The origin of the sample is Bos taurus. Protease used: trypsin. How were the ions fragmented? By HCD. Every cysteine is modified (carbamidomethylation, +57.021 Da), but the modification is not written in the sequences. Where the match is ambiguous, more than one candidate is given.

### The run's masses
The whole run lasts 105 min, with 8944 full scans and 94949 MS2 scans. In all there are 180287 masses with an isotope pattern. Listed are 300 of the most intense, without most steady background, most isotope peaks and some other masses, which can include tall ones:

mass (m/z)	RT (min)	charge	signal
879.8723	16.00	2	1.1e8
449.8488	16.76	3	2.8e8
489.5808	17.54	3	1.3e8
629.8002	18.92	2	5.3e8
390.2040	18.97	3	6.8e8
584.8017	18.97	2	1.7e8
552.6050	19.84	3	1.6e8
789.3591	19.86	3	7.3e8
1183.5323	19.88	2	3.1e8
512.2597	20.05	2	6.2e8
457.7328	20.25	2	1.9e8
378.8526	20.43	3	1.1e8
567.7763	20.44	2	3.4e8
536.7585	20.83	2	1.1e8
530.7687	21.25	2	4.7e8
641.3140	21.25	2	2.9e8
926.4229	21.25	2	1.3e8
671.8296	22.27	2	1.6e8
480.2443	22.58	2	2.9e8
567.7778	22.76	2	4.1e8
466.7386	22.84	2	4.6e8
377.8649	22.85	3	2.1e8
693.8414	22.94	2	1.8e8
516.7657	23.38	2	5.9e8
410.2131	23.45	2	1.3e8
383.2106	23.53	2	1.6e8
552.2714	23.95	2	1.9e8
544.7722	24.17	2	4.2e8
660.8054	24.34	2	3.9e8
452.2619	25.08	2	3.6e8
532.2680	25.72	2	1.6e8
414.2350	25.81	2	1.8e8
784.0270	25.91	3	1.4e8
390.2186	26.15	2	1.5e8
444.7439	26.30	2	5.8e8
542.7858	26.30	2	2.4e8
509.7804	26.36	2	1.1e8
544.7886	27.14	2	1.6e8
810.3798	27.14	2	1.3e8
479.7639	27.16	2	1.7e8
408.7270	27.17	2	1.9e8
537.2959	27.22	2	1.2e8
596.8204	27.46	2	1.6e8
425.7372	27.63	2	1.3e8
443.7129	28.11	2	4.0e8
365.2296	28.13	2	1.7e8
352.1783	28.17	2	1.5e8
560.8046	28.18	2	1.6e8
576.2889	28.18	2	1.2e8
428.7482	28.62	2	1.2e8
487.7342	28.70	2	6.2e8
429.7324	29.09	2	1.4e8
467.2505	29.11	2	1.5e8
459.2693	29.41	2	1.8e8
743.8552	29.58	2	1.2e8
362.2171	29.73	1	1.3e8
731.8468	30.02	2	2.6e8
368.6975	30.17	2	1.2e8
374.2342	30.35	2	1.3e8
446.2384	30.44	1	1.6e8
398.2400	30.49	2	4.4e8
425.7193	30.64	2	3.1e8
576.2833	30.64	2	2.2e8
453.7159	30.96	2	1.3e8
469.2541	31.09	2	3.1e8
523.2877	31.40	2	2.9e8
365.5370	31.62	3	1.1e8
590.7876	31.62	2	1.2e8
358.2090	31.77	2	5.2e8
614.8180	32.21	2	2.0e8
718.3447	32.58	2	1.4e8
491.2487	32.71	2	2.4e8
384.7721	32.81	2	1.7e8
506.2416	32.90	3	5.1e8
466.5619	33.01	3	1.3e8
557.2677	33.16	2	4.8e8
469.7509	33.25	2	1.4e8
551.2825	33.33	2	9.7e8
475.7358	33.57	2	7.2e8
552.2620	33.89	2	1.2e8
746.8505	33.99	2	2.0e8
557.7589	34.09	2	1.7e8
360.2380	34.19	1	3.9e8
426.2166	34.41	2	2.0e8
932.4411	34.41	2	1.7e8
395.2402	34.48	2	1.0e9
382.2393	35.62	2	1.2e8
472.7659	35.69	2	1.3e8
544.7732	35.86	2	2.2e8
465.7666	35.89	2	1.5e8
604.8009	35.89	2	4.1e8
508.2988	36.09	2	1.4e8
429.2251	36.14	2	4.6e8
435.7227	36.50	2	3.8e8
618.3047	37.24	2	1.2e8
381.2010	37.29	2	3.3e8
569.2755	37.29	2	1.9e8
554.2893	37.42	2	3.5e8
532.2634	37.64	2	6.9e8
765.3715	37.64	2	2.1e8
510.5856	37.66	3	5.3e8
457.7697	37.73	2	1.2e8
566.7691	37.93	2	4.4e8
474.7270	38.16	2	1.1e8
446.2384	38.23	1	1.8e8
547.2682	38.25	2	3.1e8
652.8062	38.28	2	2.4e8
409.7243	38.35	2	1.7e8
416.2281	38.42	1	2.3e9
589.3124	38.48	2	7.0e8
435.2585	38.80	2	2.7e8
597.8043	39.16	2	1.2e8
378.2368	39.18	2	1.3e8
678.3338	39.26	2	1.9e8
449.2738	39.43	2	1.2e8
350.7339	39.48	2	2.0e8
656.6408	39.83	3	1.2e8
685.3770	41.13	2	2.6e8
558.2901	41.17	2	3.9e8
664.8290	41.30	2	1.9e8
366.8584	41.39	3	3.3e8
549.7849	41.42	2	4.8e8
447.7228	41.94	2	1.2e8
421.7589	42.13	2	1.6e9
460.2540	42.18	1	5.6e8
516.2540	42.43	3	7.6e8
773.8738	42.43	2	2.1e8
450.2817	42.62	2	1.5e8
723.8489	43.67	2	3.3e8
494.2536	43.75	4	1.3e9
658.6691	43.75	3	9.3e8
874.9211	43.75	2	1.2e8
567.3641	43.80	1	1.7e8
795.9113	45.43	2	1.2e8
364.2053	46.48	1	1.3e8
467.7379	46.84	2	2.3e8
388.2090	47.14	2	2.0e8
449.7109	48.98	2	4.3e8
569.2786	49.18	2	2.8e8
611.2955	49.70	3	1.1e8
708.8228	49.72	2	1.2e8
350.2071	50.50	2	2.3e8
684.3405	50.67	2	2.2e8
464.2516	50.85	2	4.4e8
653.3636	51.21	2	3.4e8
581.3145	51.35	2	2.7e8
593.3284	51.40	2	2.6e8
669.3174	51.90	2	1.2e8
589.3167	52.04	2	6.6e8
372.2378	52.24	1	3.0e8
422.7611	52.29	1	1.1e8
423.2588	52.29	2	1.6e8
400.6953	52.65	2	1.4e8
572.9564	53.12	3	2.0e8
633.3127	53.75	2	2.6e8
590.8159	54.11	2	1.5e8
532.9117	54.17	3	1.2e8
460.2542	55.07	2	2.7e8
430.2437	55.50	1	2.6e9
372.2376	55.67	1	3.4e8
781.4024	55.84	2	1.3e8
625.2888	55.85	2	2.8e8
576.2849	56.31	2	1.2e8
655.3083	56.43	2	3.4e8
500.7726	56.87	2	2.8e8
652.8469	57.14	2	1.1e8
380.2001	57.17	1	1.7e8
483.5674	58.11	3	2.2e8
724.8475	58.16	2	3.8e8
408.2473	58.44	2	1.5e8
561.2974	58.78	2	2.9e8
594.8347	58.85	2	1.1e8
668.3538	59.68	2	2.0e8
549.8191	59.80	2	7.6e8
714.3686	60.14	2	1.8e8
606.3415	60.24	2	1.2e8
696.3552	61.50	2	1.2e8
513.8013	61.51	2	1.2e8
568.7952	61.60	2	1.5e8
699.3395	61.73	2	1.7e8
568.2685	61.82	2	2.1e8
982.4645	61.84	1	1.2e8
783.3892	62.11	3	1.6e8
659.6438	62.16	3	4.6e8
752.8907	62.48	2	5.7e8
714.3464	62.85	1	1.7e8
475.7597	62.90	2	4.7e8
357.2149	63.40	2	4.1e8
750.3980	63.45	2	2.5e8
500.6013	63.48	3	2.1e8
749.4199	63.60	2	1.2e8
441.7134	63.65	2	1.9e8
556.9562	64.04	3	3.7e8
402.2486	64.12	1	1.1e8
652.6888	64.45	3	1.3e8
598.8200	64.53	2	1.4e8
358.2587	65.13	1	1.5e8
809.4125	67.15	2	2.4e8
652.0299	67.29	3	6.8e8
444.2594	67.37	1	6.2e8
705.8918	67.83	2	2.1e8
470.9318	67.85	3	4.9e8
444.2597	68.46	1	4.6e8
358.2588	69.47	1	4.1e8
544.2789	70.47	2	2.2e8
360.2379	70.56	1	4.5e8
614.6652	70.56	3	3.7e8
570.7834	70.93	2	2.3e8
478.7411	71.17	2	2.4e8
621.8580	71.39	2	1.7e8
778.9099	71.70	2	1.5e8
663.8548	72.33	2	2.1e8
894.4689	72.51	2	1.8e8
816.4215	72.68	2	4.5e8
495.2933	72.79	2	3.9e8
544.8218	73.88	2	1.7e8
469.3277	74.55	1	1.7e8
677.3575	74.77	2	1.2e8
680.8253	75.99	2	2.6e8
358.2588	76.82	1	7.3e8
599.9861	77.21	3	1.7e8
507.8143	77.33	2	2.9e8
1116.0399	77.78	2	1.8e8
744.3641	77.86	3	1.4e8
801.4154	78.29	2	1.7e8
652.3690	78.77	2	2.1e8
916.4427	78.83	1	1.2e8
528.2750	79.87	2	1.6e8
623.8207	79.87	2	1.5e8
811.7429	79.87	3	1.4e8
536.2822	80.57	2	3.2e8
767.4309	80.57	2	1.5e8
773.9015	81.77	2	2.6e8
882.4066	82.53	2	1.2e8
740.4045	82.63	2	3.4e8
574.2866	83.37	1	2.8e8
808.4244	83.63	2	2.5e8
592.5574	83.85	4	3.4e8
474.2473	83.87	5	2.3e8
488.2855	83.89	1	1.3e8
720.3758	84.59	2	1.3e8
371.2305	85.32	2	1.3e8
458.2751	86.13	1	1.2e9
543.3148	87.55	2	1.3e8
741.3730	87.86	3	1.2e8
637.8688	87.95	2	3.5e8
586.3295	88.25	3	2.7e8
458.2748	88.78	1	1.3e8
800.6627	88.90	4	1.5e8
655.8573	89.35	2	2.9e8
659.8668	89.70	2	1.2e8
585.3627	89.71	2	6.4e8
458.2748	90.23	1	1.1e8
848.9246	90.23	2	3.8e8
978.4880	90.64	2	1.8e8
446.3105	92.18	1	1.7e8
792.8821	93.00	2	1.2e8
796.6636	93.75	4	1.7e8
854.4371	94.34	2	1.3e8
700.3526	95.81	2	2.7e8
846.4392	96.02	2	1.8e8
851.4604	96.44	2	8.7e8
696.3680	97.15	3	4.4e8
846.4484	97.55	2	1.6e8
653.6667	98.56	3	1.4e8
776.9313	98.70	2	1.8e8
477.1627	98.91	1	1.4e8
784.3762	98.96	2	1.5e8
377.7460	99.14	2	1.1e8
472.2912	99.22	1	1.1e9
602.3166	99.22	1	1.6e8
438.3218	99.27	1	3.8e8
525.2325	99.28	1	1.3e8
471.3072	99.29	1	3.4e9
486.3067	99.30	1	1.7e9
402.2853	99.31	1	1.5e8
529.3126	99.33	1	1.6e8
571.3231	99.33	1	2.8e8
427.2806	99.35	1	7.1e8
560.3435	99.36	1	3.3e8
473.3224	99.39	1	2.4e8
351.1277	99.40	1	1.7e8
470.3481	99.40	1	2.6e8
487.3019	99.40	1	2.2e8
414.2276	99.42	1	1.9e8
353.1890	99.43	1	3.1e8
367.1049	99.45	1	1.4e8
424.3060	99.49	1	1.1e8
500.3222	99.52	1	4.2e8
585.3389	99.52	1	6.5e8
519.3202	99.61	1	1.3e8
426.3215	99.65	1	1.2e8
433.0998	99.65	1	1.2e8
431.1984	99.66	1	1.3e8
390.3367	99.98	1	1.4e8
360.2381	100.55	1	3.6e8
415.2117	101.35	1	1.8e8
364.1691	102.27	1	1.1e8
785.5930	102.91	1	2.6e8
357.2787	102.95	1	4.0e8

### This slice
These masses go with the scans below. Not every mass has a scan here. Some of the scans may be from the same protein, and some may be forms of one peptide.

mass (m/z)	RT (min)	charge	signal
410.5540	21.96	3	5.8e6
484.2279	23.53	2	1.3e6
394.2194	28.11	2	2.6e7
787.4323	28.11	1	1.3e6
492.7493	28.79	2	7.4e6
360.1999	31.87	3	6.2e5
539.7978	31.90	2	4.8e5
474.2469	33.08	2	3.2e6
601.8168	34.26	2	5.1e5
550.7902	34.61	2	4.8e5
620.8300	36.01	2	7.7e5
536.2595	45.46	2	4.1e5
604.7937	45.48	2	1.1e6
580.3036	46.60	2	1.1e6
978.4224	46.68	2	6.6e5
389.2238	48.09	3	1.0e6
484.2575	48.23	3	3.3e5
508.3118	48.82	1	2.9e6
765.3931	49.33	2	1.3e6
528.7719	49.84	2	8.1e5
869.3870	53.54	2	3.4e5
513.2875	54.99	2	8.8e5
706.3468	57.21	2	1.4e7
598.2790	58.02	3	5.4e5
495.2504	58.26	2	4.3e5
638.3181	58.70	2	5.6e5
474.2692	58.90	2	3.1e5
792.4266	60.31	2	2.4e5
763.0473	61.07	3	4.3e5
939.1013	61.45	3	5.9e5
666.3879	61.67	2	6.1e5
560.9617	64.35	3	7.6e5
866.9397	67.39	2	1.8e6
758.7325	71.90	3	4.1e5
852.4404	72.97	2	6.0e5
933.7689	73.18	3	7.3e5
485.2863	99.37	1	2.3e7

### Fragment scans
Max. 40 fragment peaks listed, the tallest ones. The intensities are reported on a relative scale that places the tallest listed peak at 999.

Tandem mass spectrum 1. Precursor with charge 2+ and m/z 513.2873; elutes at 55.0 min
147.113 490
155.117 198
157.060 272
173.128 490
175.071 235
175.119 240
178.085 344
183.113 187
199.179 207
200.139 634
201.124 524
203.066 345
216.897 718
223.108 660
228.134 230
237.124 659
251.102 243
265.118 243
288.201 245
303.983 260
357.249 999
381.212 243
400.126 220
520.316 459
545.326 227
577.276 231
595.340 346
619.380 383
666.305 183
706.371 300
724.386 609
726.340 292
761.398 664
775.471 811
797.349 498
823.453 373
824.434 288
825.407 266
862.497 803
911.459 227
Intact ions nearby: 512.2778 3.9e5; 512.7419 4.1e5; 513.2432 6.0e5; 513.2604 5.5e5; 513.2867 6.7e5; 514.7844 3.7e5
Annotated peaks: 147.11 = y1 | 357.25 = y3 | 520.32 = y4 | 619.38 = y5 | 775.47 = y7 | 862.50 = y8 | 251.10 = b2 | 223.11 = a2
Rank 1: YSGVVYPLK - 99%
Source protein: P2Y purinoceptor 1 (P2RY1, P48042)

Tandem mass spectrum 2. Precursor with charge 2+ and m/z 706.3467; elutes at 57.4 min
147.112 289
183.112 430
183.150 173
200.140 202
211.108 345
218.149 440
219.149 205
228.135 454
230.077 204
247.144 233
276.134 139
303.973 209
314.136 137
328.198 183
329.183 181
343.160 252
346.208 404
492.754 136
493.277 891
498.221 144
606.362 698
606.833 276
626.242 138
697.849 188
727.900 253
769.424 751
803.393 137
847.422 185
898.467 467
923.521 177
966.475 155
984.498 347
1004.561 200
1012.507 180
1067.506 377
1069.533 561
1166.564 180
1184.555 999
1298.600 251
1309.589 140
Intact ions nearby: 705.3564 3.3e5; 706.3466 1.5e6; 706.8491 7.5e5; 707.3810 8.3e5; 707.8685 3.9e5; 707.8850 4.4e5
Annotated peaks: 147.11 = y1 | 218.15 = y2 | 346.21 = y3 | 493.28 = y4 | 606.36 = y5 | 769.42 = y6 | 898.47 = y7 | 1012.51 = y8 | 1069.53 = y9 | 1184.56 = y10 | 1298.60 = y11 | 228.14 = b2 | 343.16 = b3 | 328.20 = y3-H2O | 329.18 = y3-NH3 | 211.11 = b2-NH3 | 626.24 = b6-NH3 | 200.14 = a2 | 230.08 = ND internal | 276.13 = FQ internal
Rank 1: LNDGNEYLFQAK - 99%
Source protein: Spectrin beta chain (SPTBN1, A0A3Q1MXU7)

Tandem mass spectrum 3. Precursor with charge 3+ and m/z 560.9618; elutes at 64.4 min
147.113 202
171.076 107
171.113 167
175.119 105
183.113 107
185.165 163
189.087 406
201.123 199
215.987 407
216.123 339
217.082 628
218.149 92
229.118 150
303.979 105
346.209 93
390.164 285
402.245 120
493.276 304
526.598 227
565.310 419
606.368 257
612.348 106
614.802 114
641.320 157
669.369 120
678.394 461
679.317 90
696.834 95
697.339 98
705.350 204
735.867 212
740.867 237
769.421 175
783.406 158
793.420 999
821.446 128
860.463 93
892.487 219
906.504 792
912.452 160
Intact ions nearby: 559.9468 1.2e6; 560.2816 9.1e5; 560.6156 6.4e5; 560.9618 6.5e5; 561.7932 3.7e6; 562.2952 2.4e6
Compared with scan 2, this peptide measures about 269.18 Da heavier. Recurring here: scan 2's y1, y2, y3, y4, y5 and y6. Moved by the same mass: that scan's b3 to 612.35 (b5 here).
Annotated peaks: 147.11 = y1 | 218.15 = y2 | 346.21 = y3 | 493.28 = y4 | 606.37 = y5 | 769.42 = y6 | 612.35 = b5 | 669.37 = b6 | 783.41 = b7 | 912.45 = b8 | 201.12 = y2-NH3 | 697.34 = y12-H2O(2+)
Rank 1: LRLNDGNEYLFQAK - 99%
Source protein: Spectrin beta chain (SPTBN1, A0A3Q1MXU7)
Probably mixed in: SEIDLYNIR, charge 2, m/z 561.79; its peaks: 175.12 = y1 | 217.08 = b2 | 402.25 = y3 | 565.31 = y4 | 678.39 = y5 | 793.42 = y6 | 906.50 = y7

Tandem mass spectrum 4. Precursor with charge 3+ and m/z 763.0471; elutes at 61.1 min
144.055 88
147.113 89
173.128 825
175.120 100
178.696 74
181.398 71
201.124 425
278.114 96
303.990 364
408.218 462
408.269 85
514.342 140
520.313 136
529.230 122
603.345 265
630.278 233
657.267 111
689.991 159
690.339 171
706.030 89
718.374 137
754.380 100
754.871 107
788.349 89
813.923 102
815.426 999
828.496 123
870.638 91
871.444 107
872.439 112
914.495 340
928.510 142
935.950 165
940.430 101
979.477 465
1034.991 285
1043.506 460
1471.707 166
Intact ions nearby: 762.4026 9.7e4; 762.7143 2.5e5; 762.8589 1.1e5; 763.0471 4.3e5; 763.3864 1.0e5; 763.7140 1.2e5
Annotated peaks: 175.12 = y1 | 603.35 = y5 | 718.37 = y6 | 815.43 = y7 | 408.22 = y7(2+) | 928.51 = y8 | 813.92 = y14(2+) | 871.44 = y15(2+) | 935.95 = y16(2+) | 979.48 = y17(2+) | 1043.51 = y18(2+) | 201.12 = b2 | 630.28 = b11(2+) | 1471.71 = b13 | 1034.99 = y18-NH3(2+) | 173.13 = a2
Rank 1: TVQSEDEARQDVIPDVEISR as its M+1 isotope - 99%
Source protein: MAP kinase-activating death domain protein (MADD, A0AAA9S059)

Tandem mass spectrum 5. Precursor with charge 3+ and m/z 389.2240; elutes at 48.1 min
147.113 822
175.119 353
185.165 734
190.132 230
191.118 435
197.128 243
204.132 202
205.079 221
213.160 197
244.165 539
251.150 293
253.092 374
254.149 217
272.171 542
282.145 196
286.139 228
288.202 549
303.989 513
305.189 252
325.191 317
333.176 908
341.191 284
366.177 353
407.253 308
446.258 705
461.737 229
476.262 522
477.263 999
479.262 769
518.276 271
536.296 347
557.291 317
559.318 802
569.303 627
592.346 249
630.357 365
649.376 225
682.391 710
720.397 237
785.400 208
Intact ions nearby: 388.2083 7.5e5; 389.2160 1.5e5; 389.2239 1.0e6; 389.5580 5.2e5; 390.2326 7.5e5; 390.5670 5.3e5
Annotated peaks: 175.12 = y1 | 366.18 = b3 | 649.38 = b6 | 720.40 = b7 | 191.12 = a2
Rank 1: AFFALVANGVR as its M+1 isotope - 30%; or LLHDLQIGEK - 30%
The evidence is split between these peptides.
Source protein: Protein kinase AMP-activated non-catalytic subunit gamma 2 (PRKAG2, A0A3Q1MSS5), if the peptide is right

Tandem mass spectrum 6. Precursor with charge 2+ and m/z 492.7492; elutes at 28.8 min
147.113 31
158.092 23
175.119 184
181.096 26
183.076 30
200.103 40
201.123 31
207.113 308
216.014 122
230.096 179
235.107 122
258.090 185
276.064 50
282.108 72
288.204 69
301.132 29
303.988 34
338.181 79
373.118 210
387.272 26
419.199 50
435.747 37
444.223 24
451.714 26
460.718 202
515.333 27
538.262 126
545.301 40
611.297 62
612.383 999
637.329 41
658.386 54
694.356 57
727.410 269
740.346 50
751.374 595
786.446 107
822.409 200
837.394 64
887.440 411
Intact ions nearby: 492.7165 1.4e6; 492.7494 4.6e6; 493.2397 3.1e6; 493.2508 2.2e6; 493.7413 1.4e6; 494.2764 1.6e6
Annotated peaks: 175.12 = y1 | 288.20 = y2 | 387.27 = y3 | 515.33 = y4 | 612.38 = y5 | 727.41 = y6 | 887.44 = y7 | 444.22 = y7(2+) | 258.09 = b2 | 373.12 = b3 | 158.09 = y1-NH3 | 230.10 = a2 | 276.06 = CD internal
Rank 1: PCDPQVIR - 99%
Source protein: Spectrin beta chain (SPTBN1, A0A3Q1MXU7)

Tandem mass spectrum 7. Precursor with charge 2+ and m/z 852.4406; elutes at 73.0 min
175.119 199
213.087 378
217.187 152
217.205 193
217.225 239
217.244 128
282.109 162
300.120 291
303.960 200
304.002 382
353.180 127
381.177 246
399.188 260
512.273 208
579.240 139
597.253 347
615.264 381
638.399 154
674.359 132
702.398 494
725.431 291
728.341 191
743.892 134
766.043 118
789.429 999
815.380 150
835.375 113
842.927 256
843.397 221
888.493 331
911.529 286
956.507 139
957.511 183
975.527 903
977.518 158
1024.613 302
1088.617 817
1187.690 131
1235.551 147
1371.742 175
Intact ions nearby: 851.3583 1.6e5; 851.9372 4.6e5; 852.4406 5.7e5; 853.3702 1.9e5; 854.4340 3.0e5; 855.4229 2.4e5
Annotated peaks: 175.12 = y1 | 702.40 = y6 | 789.43 = y7 | 888.49 = y8 | 975.53 = y9 | 1088.62 = y10 | 1187.69 = y11 | 743.89 = y14(2+) | 615.26 = b6 | 728.34 = b7 | 815.38 = b8 | 638.40 = y6-CH4SO | 725.43 = y7-CH4SO | 911.53 = y9-CH4SO | 957.51 = y9-H2O | 1024.61 = y10-CH4SO | 1371.74 = y13-H2O | 597.25 = b6-H2O | 842.93 = p-H2O(2+) | 213.09 = DP internal | 282.11 = PDS-H2O internal | 300.12 = PDS internal | 399.19 = PDSV internal | 512.27 = PDSVI internal
Rank 1: TDPDSVISVSPAVM[Oxidation]IR as its M+1 isotope - 85%; or TDPDSVISVSP[Oxidation]AVMIR as its M+1 isotope - 15%
The doubt is over which residue is modified.
Source protein: MAP kinase-activating death domain protein (MADD, A0AAA9S059)

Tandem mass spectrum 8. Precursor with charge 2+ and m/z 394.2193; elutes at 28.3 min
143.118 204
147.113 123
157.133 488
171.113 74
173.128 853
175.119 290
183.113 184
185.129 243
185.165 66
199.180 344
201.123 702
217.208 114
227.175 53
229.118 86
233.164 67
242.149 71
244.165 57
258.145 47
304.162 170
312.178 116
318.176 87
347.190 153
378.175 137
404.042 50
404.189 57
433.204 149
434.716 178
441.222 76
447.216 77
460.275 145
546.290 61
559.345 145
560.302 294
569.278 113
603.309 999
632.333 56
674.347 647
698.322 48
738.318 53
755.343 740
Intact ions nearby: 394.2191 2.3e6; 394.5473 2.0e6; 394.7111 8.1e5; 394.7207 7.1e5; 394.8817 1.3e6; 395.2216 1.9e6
Annotated peaks: 175.12 = y1 | 304.16 = y2 | 433.20 = y3 | 546.29 = y4 | 603.31 = y5 | 674.35 = y6 | 185.13 = b2 | 242.15 = b3 | 157.13 = a2
Rank 1: LAGIEER - 99%
Source protein: Spectrin beta chain (SPTBN1, A0A3Q1MXU7)

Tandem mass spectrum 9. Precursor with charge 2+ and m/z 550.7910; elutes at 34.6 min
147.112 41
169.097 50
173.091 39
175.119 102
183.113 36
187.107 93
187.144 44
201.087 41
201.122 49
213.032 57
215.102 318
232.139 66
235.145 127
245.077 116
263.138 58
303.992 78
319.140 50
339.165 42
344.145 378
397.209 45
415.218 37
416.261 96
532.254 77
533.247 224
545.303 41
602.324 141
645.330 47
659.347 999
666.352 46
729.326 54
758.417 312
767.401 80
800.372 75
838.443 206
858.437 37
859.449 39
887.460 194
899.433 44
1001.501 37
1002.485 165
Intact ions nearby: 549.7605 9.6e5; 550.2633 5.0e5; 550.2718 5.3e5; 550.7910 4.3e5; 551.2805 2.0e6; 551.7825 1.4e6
Annotated peaks: 175.12 = y1 | 666.35 = y5 | 767.40 = y6 | 838.44 = y7 | 1001.50 = y8 | 263.14 = b2 | 235.15 = a2
Rank 1: VYATYQVTR - 90%
Source protein: P2Y purinoceptor 1 (P2RY1, P48042)
Probably mixed in: VDEVGGEALGR, charge 2, m/z 551.28; its peaks: 215.10 = b2 | 232.14 = y2 | 344.15 = b3 | 416.26 = y4 | 545.30 = y5 | 602.32 = y6 | 659.35 = y7 | 758.42 = y8 | 887.46 = y9 | 1002.49 = y10

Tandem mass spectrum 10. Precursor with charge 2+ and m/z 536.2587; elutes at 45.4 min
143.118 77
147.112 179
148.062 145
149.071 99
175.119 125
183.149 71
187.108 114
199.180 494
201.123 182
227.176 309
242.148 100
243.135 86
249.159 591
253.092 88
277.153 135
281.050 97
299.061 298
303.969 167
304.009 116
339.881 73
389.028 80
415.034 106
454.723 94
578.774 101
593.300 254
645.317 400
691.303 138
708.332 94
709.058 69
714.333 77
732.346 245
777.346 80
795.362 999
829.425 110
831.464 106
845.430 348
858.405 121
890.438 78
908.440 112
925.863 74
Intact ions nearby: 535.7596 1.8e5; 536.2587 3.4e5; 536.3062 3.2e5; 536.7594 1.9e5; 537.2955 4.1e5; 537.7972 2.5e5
Annotated peaks: 175.12 = y1 | 593.30 = y5 | 708.33 = y6 | 795.36 = y7 | 908.44 = y8 | 454.72 = y8(2+) | 277.15 = b2 | 691.30 = y6-NH3 | 777.35 = y7-H2O | 890.44 = y8-H2O | 249.16 = a2
Rank 1: YLSDSFSPR - 99%
Source protein: Conserved oligomeric Golgi complex subunit 7 (COG7, A2VDR8)

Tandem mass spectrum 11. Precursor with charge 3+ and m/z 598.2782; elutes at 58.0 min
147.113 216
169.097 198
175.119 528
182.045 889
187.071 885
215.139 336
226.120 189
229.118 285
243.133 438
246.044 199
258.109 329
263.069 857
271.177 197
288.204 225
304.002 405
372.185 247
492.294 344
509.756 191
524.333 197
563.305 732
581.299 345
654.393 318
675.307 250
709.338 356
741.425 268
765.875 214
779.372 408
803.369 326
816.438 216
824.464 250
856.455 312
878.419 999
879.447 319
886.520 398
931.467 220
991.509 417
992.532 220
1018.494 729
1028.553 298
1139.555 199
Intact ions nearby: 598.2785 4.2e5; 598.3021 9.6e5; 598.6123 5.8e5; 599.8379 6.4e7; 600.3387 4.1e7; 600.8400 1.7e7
Annotated peaks: 175.12 = y1 | 288.20 = y2 | 524.33 = y4 | 816.44 = y6 | 931.47 = y7 | 1018.49 = y8 | 509.76 = y8(2+) | 709.34 = y13(2+) | 765.88 = y14(2+) | 263.07 = b2 | 271.18 = y2-NH3
Rank 1: DM[Oxidation]LGGN[Deamidated]GISDEYHVIR - 90%
Source protein: Glutaryl-CoA dehydrogenase, mitochondrial (GCDH, Q2KHZ9)

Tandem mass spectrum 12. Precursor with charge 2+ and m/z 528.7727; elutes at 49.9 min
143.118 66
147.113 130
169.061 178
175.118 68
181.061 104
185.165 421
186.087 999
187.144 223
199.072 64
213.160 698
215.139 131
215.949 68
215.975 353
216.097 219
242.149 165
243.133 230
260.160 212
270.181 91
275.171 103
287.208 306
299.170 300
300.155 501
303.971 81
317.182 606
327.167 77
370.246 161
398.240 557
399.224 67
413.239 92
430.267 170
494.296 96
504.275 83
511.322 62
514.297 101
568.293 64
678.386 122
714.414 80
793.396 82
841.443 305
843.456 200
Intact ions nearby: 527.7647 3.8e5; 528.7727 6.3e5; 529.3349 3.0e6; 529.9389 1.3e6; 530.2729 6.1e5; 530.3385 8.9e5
Annotated peaks: 147.11 = y1 | 678.39 = y6 | 841.44 = y7 | 216.10 = b2 | 514.30 = y5-NH3 | 199.07 = b2-NH3
Rank 1: SQYFEGVVK - 90%
Source protein: Protein kinase AMP-activated non-catalytic subunit gamma 2 (PRKAG2, A0A3Q1MSS5)

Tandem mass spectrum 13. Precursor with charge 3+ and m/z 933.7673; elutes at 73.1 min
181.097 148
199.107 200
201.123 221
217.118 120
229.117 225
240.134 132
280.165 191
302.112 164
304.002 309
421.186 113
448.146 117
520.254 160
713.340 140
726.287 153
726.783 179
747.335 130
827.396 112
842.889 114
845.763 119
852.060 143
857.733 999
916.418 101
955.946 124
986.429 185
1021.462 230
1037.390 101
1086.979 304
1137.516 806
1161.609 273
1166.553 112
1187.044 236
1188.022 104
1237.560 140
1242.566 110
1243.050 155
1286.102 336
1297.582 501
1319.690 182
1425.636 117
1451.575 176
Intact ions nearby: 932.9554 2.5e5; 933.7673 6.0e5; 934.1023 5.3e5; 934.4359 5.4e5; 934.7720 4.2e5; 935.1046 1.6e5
Annotated peaks: 421.19 = y4 | 520.25 = y5 | 986.43 = y9 | 1297.58 = y12 | 713.34 = y13(2+) | 955.95 = y17(2+) | 1021.46 = y18(2+) | 1086.98 = y19(2+) | 1137.52 = y20(2+) | 1187.04 = y21(2+) | 1237.56 = y22(2+) | 1286.10 = y23(2+) | 857.73 = y23(3+) | 229.12 = b2 | 201.12 = a2 | 181.10 = PT-H2O internal | 199.11 = PT internal
Rank 1: IDPTVTMMQVEEKPDVTYSDVGGCK - 99%
Source protein: 26S proteasome regulatory subunit 7 (PSMC2, Q5E9F9)

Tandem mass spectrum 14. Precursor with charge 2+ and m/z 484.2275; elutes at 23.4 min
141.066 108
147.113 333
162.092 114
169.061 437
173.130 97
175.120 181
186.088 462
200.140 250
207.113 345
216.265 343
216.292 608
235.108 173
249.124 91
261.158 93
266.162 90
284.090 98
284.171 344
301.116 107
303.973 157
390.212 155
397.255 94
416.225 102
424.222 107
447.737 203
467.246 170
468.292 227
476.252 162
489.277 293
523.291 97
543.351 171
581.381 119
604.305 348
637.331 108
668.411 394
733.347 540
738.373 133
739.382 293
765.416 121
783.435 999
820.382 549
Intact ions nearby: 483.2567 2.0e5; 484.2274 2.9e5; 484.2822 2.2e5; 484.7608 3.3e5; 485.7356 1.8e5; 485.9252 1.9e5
Annotated peaks: 175.12 = y1 | 390.21 = y3 | 489.28 = y4 | 604.31 = y5 | 733.35 = y6 | 820.38 = y7 | 235.11 = b2 | 207.11 = a2
Rank 1: FSEDVSQR - 99%
Source protein: MAP kinase-activating death domain protein (MADD, A0AAA9S059)

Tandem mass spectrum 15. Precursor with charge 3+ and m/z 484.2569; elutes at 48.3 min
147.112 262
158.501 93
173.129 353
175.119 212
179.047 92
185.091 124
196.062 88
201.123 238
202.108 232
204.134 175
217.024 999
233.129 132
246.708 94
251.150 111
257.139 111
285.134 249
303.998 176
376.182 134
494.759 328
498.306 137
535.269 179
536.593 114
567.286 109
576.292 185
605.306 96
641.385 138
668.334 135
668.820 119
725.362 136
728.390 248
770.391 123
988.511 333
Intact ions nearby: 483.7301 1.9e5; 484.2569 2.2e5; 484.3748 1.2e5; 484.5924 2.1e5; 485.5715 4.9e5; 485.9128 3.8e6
Annotated peaks: 147.11 = y1 | 498.31 = y4 | 728.39 = y6 | 988.51 = y8 | 494.76 = y8(2+) | 576.29 = y9(2+) | 201.12 = b2 | 567.29 = y9-H2O(2+) | 173.13 = a2
Rank 1: VTVYPYTETHLK - 99%
Source protein: N-myc-interactor (NMI, Q3ZCL3)

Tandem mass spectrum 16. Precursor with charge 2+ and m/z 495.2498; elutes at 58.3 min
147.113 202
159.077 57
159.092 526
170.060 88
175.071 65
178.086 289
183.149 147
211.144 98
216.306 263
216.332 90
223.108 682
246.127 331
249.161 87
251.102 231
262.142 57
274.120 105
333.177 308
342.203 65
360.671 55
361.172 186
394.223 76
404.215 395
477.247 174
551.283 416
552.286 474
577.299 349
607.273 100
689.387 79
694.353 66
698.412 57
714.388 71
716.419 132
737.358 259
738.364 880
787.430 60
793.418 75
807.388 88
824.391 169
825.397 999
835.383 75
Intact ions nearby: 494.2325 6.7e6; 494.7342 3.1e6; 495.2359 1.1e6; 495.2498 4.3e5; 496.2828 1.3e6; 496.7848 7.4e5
Annotated peaks: 147.11 = y1 | 577.30 = y5 | 787.43 = y7 | 394.22 = y7(2+) | 607.27 = b6-H2O | 175.07 = a2
Rank 1: DSPLPDAFK - 45%
Source protein: Solute carrier family 7 member 1 (SLC7A1, F1N5P6), if the peptide is right
Probably mixed in: YSWFAGEK, charge 2, m/z 494.23; its peaks: 251.10 = b2 | 333.18 = y3 | 404.22 = y4 | 551.28 = y5 | 737.36 = y6 | 824.39 = y7

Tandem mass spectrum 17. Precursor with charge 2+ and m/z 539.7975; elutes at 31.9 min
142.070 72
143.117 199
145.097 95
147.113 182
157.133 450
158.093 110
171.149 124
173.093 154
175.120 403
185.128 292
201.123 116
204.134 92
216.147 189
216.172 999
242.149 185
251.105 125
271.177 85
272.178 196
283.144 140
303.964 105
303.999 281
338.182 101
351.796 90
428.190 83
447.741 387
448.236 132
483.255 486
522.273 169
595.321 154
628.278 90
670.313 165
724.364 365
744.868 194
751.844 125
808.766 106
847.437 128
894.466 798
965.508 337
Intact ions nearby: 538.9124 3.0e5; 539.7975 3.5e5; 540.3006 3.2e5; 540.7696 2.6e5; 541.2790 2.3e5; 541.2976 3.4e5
Against scan 8, this peptide measures about 291.16 Da heavier. Shared peaks include that scan's b2 and b3. Shifted by that mass: scan 8's y2 to 595.32 (y4 here), y3 to 724.36 (y5 here), y5 to 894.47 (y7 here), y6 to 965.51 (y8 here).
Annotated peaks: 147.11 = y1 | 595.32 = y4 | 724.36 = y5 | 894.47 = y7 | 447.74 = y7(2+) | 965.51 = y8 | 483.26 = y8(2+) | 185.13 = b2 | 242.15 = b3 | 157.13 = a2
Rank 1: LAGIEERYK - 99%
Source protein: Spectrin beta chain (SPTBN1, A0A3Q1MXU7)

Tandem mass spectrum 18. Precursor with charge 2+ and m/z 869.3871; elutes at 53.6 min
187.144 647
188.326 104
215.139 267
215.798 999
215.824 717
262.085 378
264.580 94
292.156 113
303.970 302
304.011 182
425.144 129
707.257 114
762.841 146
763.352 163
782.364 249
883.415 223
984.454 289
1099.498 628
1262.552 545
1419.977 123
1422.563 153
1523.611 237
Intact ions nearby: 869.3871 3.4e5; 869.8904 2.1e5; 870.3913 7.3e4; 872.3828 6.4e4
Annotated peaks: 782.36 = y6 | 883.42 = y7 | 984.45 = y8 | 1099.50 = y9 | 1262.55 = y10 | 1422.56 = y11 | 1523.61 = y12 | 215.14 = b2 | 187.14 = a2 | 262.09 = TC internal | 425.14 = TCY internal
Rank 1: TITCYDTTSDEYLR - 99%
Source protein: P2Y purinoceptor 1 (P2RY1, P48042)

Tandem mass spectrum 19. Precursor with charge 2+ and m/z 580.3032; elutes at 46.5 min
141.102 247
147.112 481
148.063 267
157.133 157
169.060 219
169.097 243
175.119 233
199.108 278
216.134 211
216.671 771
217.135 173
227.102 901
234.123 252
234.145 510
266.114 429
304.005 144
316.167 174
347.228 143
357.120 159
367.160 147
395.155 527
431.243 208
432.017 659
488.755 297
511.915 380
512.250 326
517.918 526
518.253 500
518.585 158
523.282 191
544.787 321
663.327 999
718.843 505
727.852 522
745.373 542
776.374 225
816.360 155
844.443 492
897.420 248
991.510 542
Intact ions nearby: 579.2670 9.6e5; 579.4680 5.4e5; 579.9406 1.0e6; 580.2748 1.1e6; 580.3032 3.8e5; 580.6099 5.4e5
Annotated peaks: 147.11 = y1 | 745.37 = y7 | 844.44 = y8 | 991.51 = y9 | 544.79 = y10(2+) | 169.10 = b2 | 316.17 = b3 | 141.10 = a2
Rank 1: APFVSEEVGPK - 99%
Source protein: MAP kinase-activating death domain protein (MADD, A0AAA9S059)

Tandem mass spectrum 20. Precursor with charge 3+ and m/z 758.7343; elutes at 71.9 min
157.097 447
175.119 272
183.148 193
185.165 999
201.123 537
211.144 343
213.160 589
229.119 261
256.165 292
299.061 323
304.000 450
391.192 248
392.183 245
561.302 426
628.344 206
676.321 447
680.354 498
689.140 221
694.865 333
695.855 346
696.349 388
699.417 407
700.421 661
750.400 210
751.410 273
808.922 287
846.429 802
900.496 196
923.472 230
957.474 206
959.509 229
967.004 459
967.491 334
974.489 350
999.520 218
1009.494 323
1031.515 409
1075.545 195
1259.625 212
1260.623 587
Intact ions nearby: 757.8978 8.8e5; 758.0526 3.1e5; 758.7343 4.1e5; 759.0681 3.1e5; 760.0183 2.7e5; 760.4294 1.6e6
Annotated peaks: 694.87 = y13(2+) | 751.41 = y14(2+) | 808.92 = y15(2+) | 923.47 = y17(2+) | 967.00 = y18(2+) | 1031.52 = y19(2+) | 213.16 = b2 | 999.52 = y19-CH4SO(2+) | 185.17 = a2
Rank 1: VIESTQDLGNDLAGVM[Oxidation]ALQRK - 85%
Source protein: Spectrin beta chain (SPTBN1, A0A3Q1MXU7)

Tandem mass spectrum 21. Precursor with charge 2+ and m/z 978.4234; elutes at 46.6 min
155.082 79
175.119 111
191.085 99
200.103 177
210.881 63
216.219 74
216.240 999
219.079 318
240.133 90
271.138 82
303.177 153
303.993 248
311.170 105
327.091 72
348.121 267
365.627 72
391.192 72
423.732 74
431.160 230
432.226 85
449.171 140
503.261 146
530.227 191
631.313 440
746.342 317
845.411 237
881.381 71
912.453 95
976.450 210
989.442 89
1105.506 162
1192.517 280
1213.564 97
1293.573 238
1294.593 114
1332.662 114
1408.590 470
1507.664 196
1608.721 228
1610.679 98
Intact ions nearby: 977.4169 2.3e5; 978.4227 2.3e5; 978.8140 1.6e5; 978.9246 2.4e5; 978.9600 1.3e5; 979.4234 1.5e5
Annotated peaks: 175.12 = y1 | 303.18 = y2 | 432.23 = y3 | 503.26 = y4 | 631.31 = y6 | 746.34 = y7 | 845.41 = y8 | 976.45 = y9 | 1105.51 = y10 | 1192.52 = y11 | 1293.57 = y12 | 1408.59 = y13 | 1507.66 = y14 | 1608.72 = y15 | 219.08 = b2 | 348.12 = b3 | 449.17 = b4 | 155.08 = b2-CH4SO | 431.16 = b4-H2O | 530.23 = b5-H2O | 191.09 = a2 | 200.10 = GAA internal
Rank 1: M[Oxidation]AETVDTSEMVN[Deamidated]GAAEQR - 99%
Source protein: Spectrin beta chain (SPTBN1, A0A3Q1MXU7)

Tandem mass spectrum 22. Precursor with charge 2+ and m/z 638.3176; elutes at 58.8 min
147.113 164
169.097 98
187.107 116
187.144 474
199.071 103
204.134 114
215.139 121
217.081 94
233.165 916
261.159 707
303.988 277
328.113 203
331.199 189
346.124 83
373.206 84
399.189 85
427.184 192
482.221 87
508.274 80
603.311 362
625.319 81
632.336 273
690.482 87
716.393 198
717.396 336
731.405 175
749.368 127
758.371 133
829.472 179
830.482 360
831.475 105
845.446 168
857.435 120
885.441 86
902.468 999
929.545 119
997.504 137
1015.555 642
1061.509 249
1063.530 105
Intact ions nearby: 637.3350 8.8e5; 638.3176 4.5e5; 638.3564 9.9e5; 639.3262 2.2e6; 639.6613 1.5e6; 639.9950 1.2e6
Annotated peaks: 147.11 = y1 | 204.13 = y2 | 482.22 = y4 | 758.37 = y6 | 857.44 = y7 | 215.14 = b2 | 187.11 = y2-NH3 | 997.50 = y9-CH4SO | 187.14 = a2
Rank 1: TLGM[Oxidation]VYIYDGK - 99%
Source protein: Integrin alpha-V (ITGAV, P80746)
Probably mixed in: IFIGNVNNSGLK, charge 2, m/z 638.36; its peaks: 261.16 = b2 | 632.34 = y6 | 731.41 = y7 | 845.45 = y8 | 902.47 = y9 | 1015.56 = y10

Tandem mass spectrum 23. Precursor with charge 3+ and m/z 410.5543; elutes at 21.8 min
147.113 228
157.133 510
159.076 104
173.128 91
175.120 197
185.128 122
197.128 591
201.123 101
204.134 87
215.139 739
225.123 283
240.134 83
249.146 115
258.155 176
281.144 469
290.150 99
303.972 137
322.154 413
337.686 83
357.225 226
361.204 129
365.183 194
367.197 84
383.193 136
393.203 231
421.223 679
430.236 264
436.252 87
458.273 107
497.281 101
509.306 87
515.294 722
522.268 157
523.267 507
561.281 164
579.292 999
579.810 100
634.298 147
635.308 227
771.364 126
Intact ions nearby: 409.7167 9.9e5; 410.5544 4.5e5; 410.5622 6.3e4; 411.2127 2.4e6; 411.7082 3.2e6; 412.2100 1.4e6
Annotated peaks: 147.11 = y1 | 430.24 = y7(2+) | 523.27 = y9(2+) | 579.81 = y10(2+) | 185.13 = b2 | 157.13 = a2
Rank 1: ALADEREAVQK - 60%
Source protein: Spectrin beta chain (SPTBN1, A0A3Q1MXU7), if the peptide is right

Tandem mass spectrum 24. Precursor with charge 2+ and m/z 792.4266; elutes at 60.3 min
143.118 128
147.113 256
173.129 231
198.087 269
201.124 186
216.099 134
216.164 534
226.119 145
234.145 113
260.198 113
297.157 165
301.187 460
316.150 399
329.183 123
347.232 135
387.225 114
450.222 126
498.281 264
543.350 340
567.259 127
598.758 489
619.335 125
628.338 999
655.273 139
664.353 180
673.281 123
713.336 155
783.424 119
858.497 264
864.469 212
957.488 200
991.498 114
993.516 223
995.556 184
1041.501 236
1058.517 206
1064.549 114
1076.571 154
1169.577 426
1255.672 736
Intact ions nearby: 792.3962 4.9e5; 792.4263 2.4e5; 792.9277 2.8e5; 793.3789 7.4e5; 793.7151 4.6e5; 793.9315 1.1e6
Annotated peaks: 147.11 = y1 | 260.20 = y2 | 347.23 = y3 | 543.35 = y5 | 858.50 = y8 | 995.56 = y9 | 498.28 = y9(2+) | 1255.67 = y11 | 628.34 = y11(2+) | 216.10 = b3 | 329.18 = b4 | 1041.50 = b10 | 619.34 = y11-H2O(2+) | 198.09 = b3-H2O | 301.19 = a4 | 783.42 = p-H2O(2+) | 173.13 = SL-CO internal | 201.12 = SL internal | 316.15 = SEV internal
Rank 1: ASGIPYHSEVPVSLK - 99%
Source protein: Spectrin beta chain (SPTBN1, A0A3Q1MXU7)

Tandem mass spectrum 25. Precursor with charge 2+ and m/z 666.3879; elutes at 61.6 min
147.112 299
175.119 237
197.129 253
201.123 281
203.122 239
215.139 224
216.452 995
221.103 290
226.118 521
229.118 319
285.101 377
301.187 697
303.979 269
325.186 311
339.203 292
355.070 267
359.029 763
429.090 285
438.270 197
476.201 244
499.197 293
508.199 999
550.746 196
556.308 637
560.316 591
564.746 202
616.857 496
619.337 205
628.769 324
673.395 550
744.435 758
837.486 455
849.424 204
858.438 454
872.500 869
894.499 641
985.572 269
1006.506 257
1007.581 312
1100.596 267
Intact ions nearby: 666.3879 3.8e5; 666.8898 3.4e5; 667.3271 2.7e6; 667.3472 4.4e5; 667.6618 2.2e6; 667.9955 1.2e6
Annotated peaks: 147.11 = y1 | 301.19 = y3 | 556.31 = y6 | 837.49 = y9 | 894.50 = y10 | 1007.58 = y11 | 616.86 = y13(2+) | 197.13 = b2 | 325.19 = b3 | 438.27 = b4 | 226.12 = APG internal | 339.20 = PQL internal
Rank 1: VPQLGPLAPSAPGK - 99%
Source protein: MAP kinase-activating death domain protein (MADD, A0AAA9S059)
Probably mixed in: M[Oxidation]HTTFEHDIQALGTQVR, charge 3, m/z 667.33; its peaks: 175.12 = y1 | 285.10 = b2 | 560.32 = y5 | 673.40 = y6 | 744.44 = y7 | 985.57 = y9

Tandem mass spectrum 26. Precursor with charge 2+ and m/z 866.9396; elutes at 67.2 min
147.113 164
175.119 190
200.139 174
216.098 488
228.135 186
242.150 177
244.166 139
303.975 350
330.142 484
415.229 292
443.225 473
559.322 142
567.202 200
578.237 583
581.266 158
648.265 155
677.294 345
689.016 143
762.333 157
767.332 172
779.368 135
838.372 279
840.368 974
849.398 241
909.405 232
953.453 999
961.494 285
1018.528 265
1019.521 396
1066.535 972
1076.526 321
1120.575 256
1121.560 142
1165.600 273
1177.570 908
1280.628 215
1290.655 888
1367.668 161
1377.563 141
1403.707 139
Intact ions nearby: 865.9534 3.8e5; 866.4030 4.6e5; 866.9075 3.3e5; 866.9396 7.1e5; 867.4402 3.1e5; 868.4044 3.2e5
Annotated peaks: 175.12 = y1 | 559.32 = y5 | 961.49 = y9 | 1076.53 = y10 | 1177.57 = y11 | 1290.66 = y12 | 216.10 = b2 | 330.14 = b3 | 443.23 = b4 | 415.23 = a4
Rank 1: SQNIITDSSLN[Deamidated]AEAIR - 95%
Source protein: Spectrin beta chain (SPTBN1, A0A3Q1MXU7)

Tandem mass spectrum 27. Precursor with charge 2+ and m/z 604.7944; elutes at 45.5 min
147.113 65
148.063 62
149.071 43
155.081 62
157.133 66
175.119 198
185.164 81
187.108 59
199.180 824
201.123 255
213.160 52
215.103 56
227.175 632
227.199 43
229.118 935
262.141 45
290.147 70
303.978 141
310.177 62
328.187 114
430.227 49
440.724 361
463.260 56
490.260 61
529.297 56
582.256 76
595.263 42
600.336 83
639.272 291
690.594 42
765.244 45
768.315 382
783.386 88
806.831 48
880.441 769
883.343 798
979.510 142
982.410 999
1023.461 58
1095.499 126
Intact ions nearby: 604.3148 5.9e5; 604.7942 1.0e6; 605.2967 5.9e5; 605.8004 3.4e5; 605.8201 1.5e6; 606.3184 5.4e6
Annotated peaks: 175.12 = y1 | 290.15 = y2 | 582.26 = y4 | 639.27 = y5 | 768.32 = y6 | 883.34 = y7 | 982.41 = y8 | 1095.50 = y9 | 227.18 = b2 | 199.18 = a2 | 185.16 = LV-CO internal | 187.11 = VD-CO internal | 213.16 = LV internal | 215.10 = VD internal | 328.19 = LVD internal
Rank 1: LLVDEGYEDR - 99%
Source protein: N-acetyltaurine hydrolase (PTER, A6QLJ8)

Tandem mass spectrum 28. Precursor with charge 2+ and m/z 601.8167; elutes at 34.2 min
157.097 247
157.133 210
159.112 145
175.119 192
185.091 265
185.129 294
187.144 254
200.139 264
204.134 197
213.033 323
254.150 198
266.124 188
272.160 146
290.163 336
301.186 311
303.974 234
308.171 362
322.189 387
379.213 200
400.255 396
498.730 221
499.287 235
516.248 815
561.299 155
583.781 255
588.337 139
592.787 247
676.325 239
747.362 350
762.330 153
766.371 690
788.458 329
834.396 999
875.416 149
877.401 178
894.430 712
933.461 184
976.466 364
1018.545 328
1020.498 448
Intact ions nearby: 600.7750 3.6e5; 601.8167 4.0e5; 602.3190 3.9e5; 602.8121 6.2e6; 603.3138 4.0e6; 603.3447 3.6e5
Annotated peaks: 204.13 = y2 | 400.26 = y4 | 588.34 = y6 | 788.46 = y8 | 1018.55 = y10 | 185.09 = b2 | 157.10 = a2
Rank 1: SPTESISTPVGK - 90%
Source protein: MAP kinase-activating death domain protein (MADD, A0AAA9S059)
Probably mixed in: LASVSADTDVAR, charge 2, m/z 602.81; its peaks: 175.12 = y1 | 185.13 = b2 | 272.16 = b3 | 561.30 = y5 | 676.33 = y6 | 747.36 = y7 | 834.40 = y8 | 933.46 = y9 | 1020.50 = y10

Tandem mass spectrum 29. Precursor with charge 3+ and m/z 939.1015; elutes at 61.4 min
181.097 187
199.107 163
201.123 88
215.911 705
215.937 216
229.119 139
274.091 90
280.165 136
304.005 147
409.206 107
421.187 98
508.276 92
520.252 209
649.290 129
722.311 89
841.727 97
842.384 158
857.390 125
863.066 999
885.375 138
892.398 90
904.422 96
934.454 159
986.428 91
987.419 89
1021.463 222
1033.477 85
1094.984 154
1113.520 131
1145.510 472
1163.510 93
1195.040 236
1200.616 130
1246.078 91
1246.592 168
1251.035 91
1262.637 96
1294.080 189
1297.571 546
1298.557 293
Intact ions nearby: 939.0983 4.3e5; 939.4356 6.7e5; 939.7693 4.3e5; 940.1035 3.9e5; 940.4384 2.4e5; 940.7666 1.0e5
Compared with scan 13, this peptide measures about 16.00 Da heavier. Recurring here: that scan's b2, y4, y5, y9, y12 and y18(2+). Moved by the same mass, divided by the ion's charge: that scan's y19(2+) to 1094.98, y20(2+) to 1145.51, y21(2+) to 1195.04, y23(2+) to 1294.08, y23(3+) to 863.07.
Annotated peaks: 421.19 = y4 | 520.25 = y5 | 722.31 = y7 | 885.38 = y8 | 986.43 = y9 | 1297.57 = y12 | 649.29 = y12(2+) | 842.38 = y15(2+) | 1021.46 = y18(2+) | 1094.98 = y19(2+) | 1145.51 = y20(2+) | 1195.04 = y21(2+) | 1294.08 = y23(2+) | 863.07 = y23(3+) | 229.12 = b2 | 1033.48 = b9 | 409.21 = b4-H2O | 508.28 = b5-H2O | 857.39 = b15-NH3(2+) | 1246.08 = b23-H2O(2+) | 201.12 = a2 | 181.10 = PT-H2O internal | 199.11 = PT internal
Rank 1: IDPTVTM[Oxidation]MQVEEKPDVTYSDVGGCK - 85%; or IDPTVTMM[Oxidation]QVEEKPDVTYSDVGGCK - 15%
The doubt is over which residue is modified.
Source protein: 26S proteasome regulatory subunit 7 (PSMC2, Q5E9F9)

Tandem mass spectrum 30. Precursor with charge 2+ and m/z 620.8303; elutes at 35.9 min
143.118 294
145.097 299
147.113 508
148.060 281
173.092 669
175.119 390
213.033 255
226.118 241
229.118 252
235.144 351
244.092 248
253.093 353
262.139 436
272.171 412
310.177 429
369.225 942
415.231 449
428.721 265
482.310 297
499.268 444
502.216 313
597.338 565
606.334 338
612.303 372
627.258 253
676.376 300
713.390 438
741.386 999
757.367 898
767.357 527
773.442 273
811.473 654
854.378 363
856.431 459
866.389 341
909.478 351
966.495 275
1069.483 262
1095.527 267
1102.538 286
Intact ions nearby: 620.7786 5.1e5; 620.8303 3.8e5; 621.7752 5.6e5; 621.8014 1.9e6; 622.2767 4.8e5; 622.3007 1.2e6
Annotated peaks: 147.11 = y1 | 415.23 = y4 | 811.47 = y8 | 229.12 = b2 | 597.34 = y6-H2O
Rank 1: LDNSPVLSPGNK - 90%
Source protein: non-specific serine/threonine protein kinase (MINK1, F6Q3P6)
Probably mixed in: RIEDNLPAGEE, charge 2, m/z 621.80; its peaks: 148.06 = y1 | 502.22 = y5 | 741.39 = b6 | 909.48 = b8 | 966.50 = b9

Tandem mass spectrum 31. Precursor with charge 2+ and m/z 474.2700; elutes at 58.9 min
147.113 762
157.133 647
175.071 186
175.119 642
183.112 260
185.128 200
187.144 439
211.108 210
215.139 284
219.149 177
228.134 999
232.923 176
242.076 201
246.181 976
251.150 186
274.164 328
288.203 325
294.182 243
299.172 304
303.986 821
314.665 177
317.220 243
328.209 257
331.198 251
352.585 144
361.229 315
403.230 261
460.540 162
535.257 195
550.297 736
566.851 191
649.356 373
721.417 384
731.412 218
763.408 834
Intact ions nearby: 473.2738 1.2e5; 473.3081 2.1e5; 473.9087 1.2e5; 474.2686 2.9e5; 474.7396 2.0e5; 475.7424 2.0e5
Annotated peaks: 175.12 = y1 | 403.23 = y3 | 550.30 = y4 | 763.41 = y6 | 185.13 = b2 | 299.17 = b3 | 157.13 = a2
Rank 1: ALNVFVER - 98%
Source protein: Protein kinase AMP-activated non-catalytic subunit gamma 2 (PRKAG2, A0A3Q1MSS5)

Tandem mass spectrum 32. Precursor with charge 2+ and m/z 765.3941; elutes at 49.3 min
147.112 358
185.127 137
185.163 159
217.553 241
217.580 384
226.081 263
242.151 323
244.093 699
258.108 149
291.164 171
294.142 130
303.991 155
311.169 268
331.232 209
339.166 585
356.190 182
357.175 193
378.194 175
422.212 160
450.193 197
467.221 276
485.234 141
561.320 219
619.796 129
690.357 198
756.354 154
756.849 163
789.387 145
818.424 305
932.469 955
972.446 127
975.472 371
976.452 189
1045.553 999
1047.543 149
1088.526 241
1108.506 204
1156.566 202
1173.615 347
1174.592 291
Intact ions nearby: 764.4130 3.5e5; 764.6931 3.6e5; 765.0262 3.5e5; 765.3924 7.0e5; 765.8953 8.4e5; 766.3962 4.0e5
Annotated peaks: 147.11 = y1 | 331.23 = y3 | 561.32 = y5 | 690.36 = y6 | 818.42 = y7 | 932.47 = y8 | 1045.55 = y9 | 1173.62 = y10 | 244.09 = b2 | 357.18 = b3 | 485.23 = b4 | 1156.57 = y10-NH3 | 226.08 = b2-H2O | 339.17 = b3-H2O | 467.22 = b4-H2O | 185.13 = AI internal | 242.15 = LQ internal | 258.11 = QE internal | 356.19 = NLQ internal
Rank 1: ENLQLNQETEAIK - 99%
Source protein: N-acetyltaurine hydrolase (PTER, A6QLJ8)

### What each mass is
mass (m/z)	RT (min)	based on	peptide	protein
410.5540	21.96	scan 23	ALADEREAVQK (uncertain)	SPTBN1, if the peptide is right
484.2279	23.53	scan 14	FSEDVSQR	MADD
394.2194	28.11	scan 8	LAGIEER	SPTBN1
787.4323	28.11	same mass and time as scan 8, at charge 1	LAGIEER	SPTBN1
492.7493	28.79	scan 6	PCDPQVIR	SPTBN1
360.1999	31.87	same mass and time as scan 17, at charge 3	LAGIEERYK	SPTBN1
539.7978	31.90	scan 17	LAGIEERYK	SPTBN1
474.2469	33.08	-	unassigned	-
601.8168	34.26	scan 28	SPTESISTPVGK	MADD
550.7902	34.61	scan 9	VYATYQVTR	P2RY1
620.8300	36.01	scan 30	LDNSPVLSPGNK	MINK1
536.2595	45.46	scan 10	YLSDSFSPR	COG7
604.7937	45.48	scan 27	LLVDEGYEDR	PTER
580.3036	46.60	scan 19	APFVSEEVGPK	MADD
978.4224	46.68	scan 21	M[Oxidation]AETVDTSEMVN[Deamidated]GAAEQR	SPTBN1
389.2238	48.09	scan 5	AFFALVANGVR as its M+1 isotope (only a guess)	PRKAG2, if the peptide is right
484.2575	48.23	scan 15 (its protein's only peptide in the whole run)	VTVYPYTETHLK	NMI (rests on one peptide)
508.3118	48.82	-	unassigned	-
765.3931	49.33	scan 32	ENLQLNQETEAIK	PTER
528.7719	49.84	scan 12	SQYFEGVVK	PRKAG2
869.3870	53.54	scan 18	TITCYDTTSDEYLR	P2RY1
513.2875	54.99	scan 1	YSGVVYPLK	P2RY1
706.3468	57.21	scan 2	LNDGNEYLFQAK	SPTBN1
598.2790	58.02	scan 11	DM[Oxidation]LGGN[Deamidated]GISDEYHVIR	GCDH
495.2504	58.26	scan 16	DSPLPDAFK (only a guess)	SLC7A1, if the peptide is right
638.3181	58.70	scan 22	TLGM[Oxidation]VYIYDGK	ITGAV
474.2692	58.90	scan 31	ALNVFVER	PRKAG2
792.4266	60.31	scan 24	ASGIPYHSEVPVSLK	SPTBN1
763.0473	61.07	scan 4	TVQSEDEARQDVIPDVEISR as its M+1 isotope	MADD
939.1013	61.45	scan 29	IDPTVTM[Oxidation]MQVEEKPDVTYSDVGGCK (site uncertain)	PSMC2
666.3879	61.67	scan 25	VPQLGPLAPSAPGK	MADD
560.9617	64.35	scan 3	LRLNDGNEYLFQAK	SPTBN1
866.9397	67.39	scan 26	SQNIITDSSLN[Deamidated]AEAIR	SPTBN1
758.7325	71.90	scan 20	VIESTQDLGNDLAGVM[Oxidation]ALQRK	SPTBN1
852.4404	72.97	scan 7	TDPDSVISVSPAVM[Oxidation]IR as its M+1 isotope (site uncertain)	MADD
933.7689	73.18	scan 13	IDPTVTMMQVEEKPDVTYSDVGGCK	PSMC2
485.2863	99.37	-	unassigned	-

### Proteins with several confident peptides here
- Scans 1, 9 and 18: 3 peptides of P2Y purinoceptor 1 (P2RY1, P48042). These scans cover residues 150-158, 199-212 and 302-310 of its 373 residues.
- Scans 2, 3, 6, 8, 17, 20, 21, 24 and 26: 9 peptides of Spectrin beta chain (SPTBN1, A0A3Q1MXU7). These scans cover residues 603-610, 824-832, 977-997, 1548-1563, 2140-2157, 2243-2257 and 2276-2289 of its 2363 residues. Scan 23 may belong here too.
- Scans 4, 7, 14, 19, 25 and 28: 6 peptides of MAP kinase-activating death domain protein (MADD, A0AAA9S059). These scans cover residues 124-134, 985-1004, 1058-1069, 1087-1100, 1173-1188 and 1273-1280 of its 1649 residues.
- Scans 12 and 31: 2 peptides of Protein kinase AMP-activated non-catalytic subunit gamma 2 (PRKAG2, A0A3Q1MSS5). These scans cover residues 447-454 and 501-509 of its 568 residues. Scan 5 may belong here too.
- Scans 27 and 32: 2 peptides of N-acetyltaurine hydrolase (PTER, A6QLJ8). These scans cover residues 69-81 and 283-292 of its 349 residues.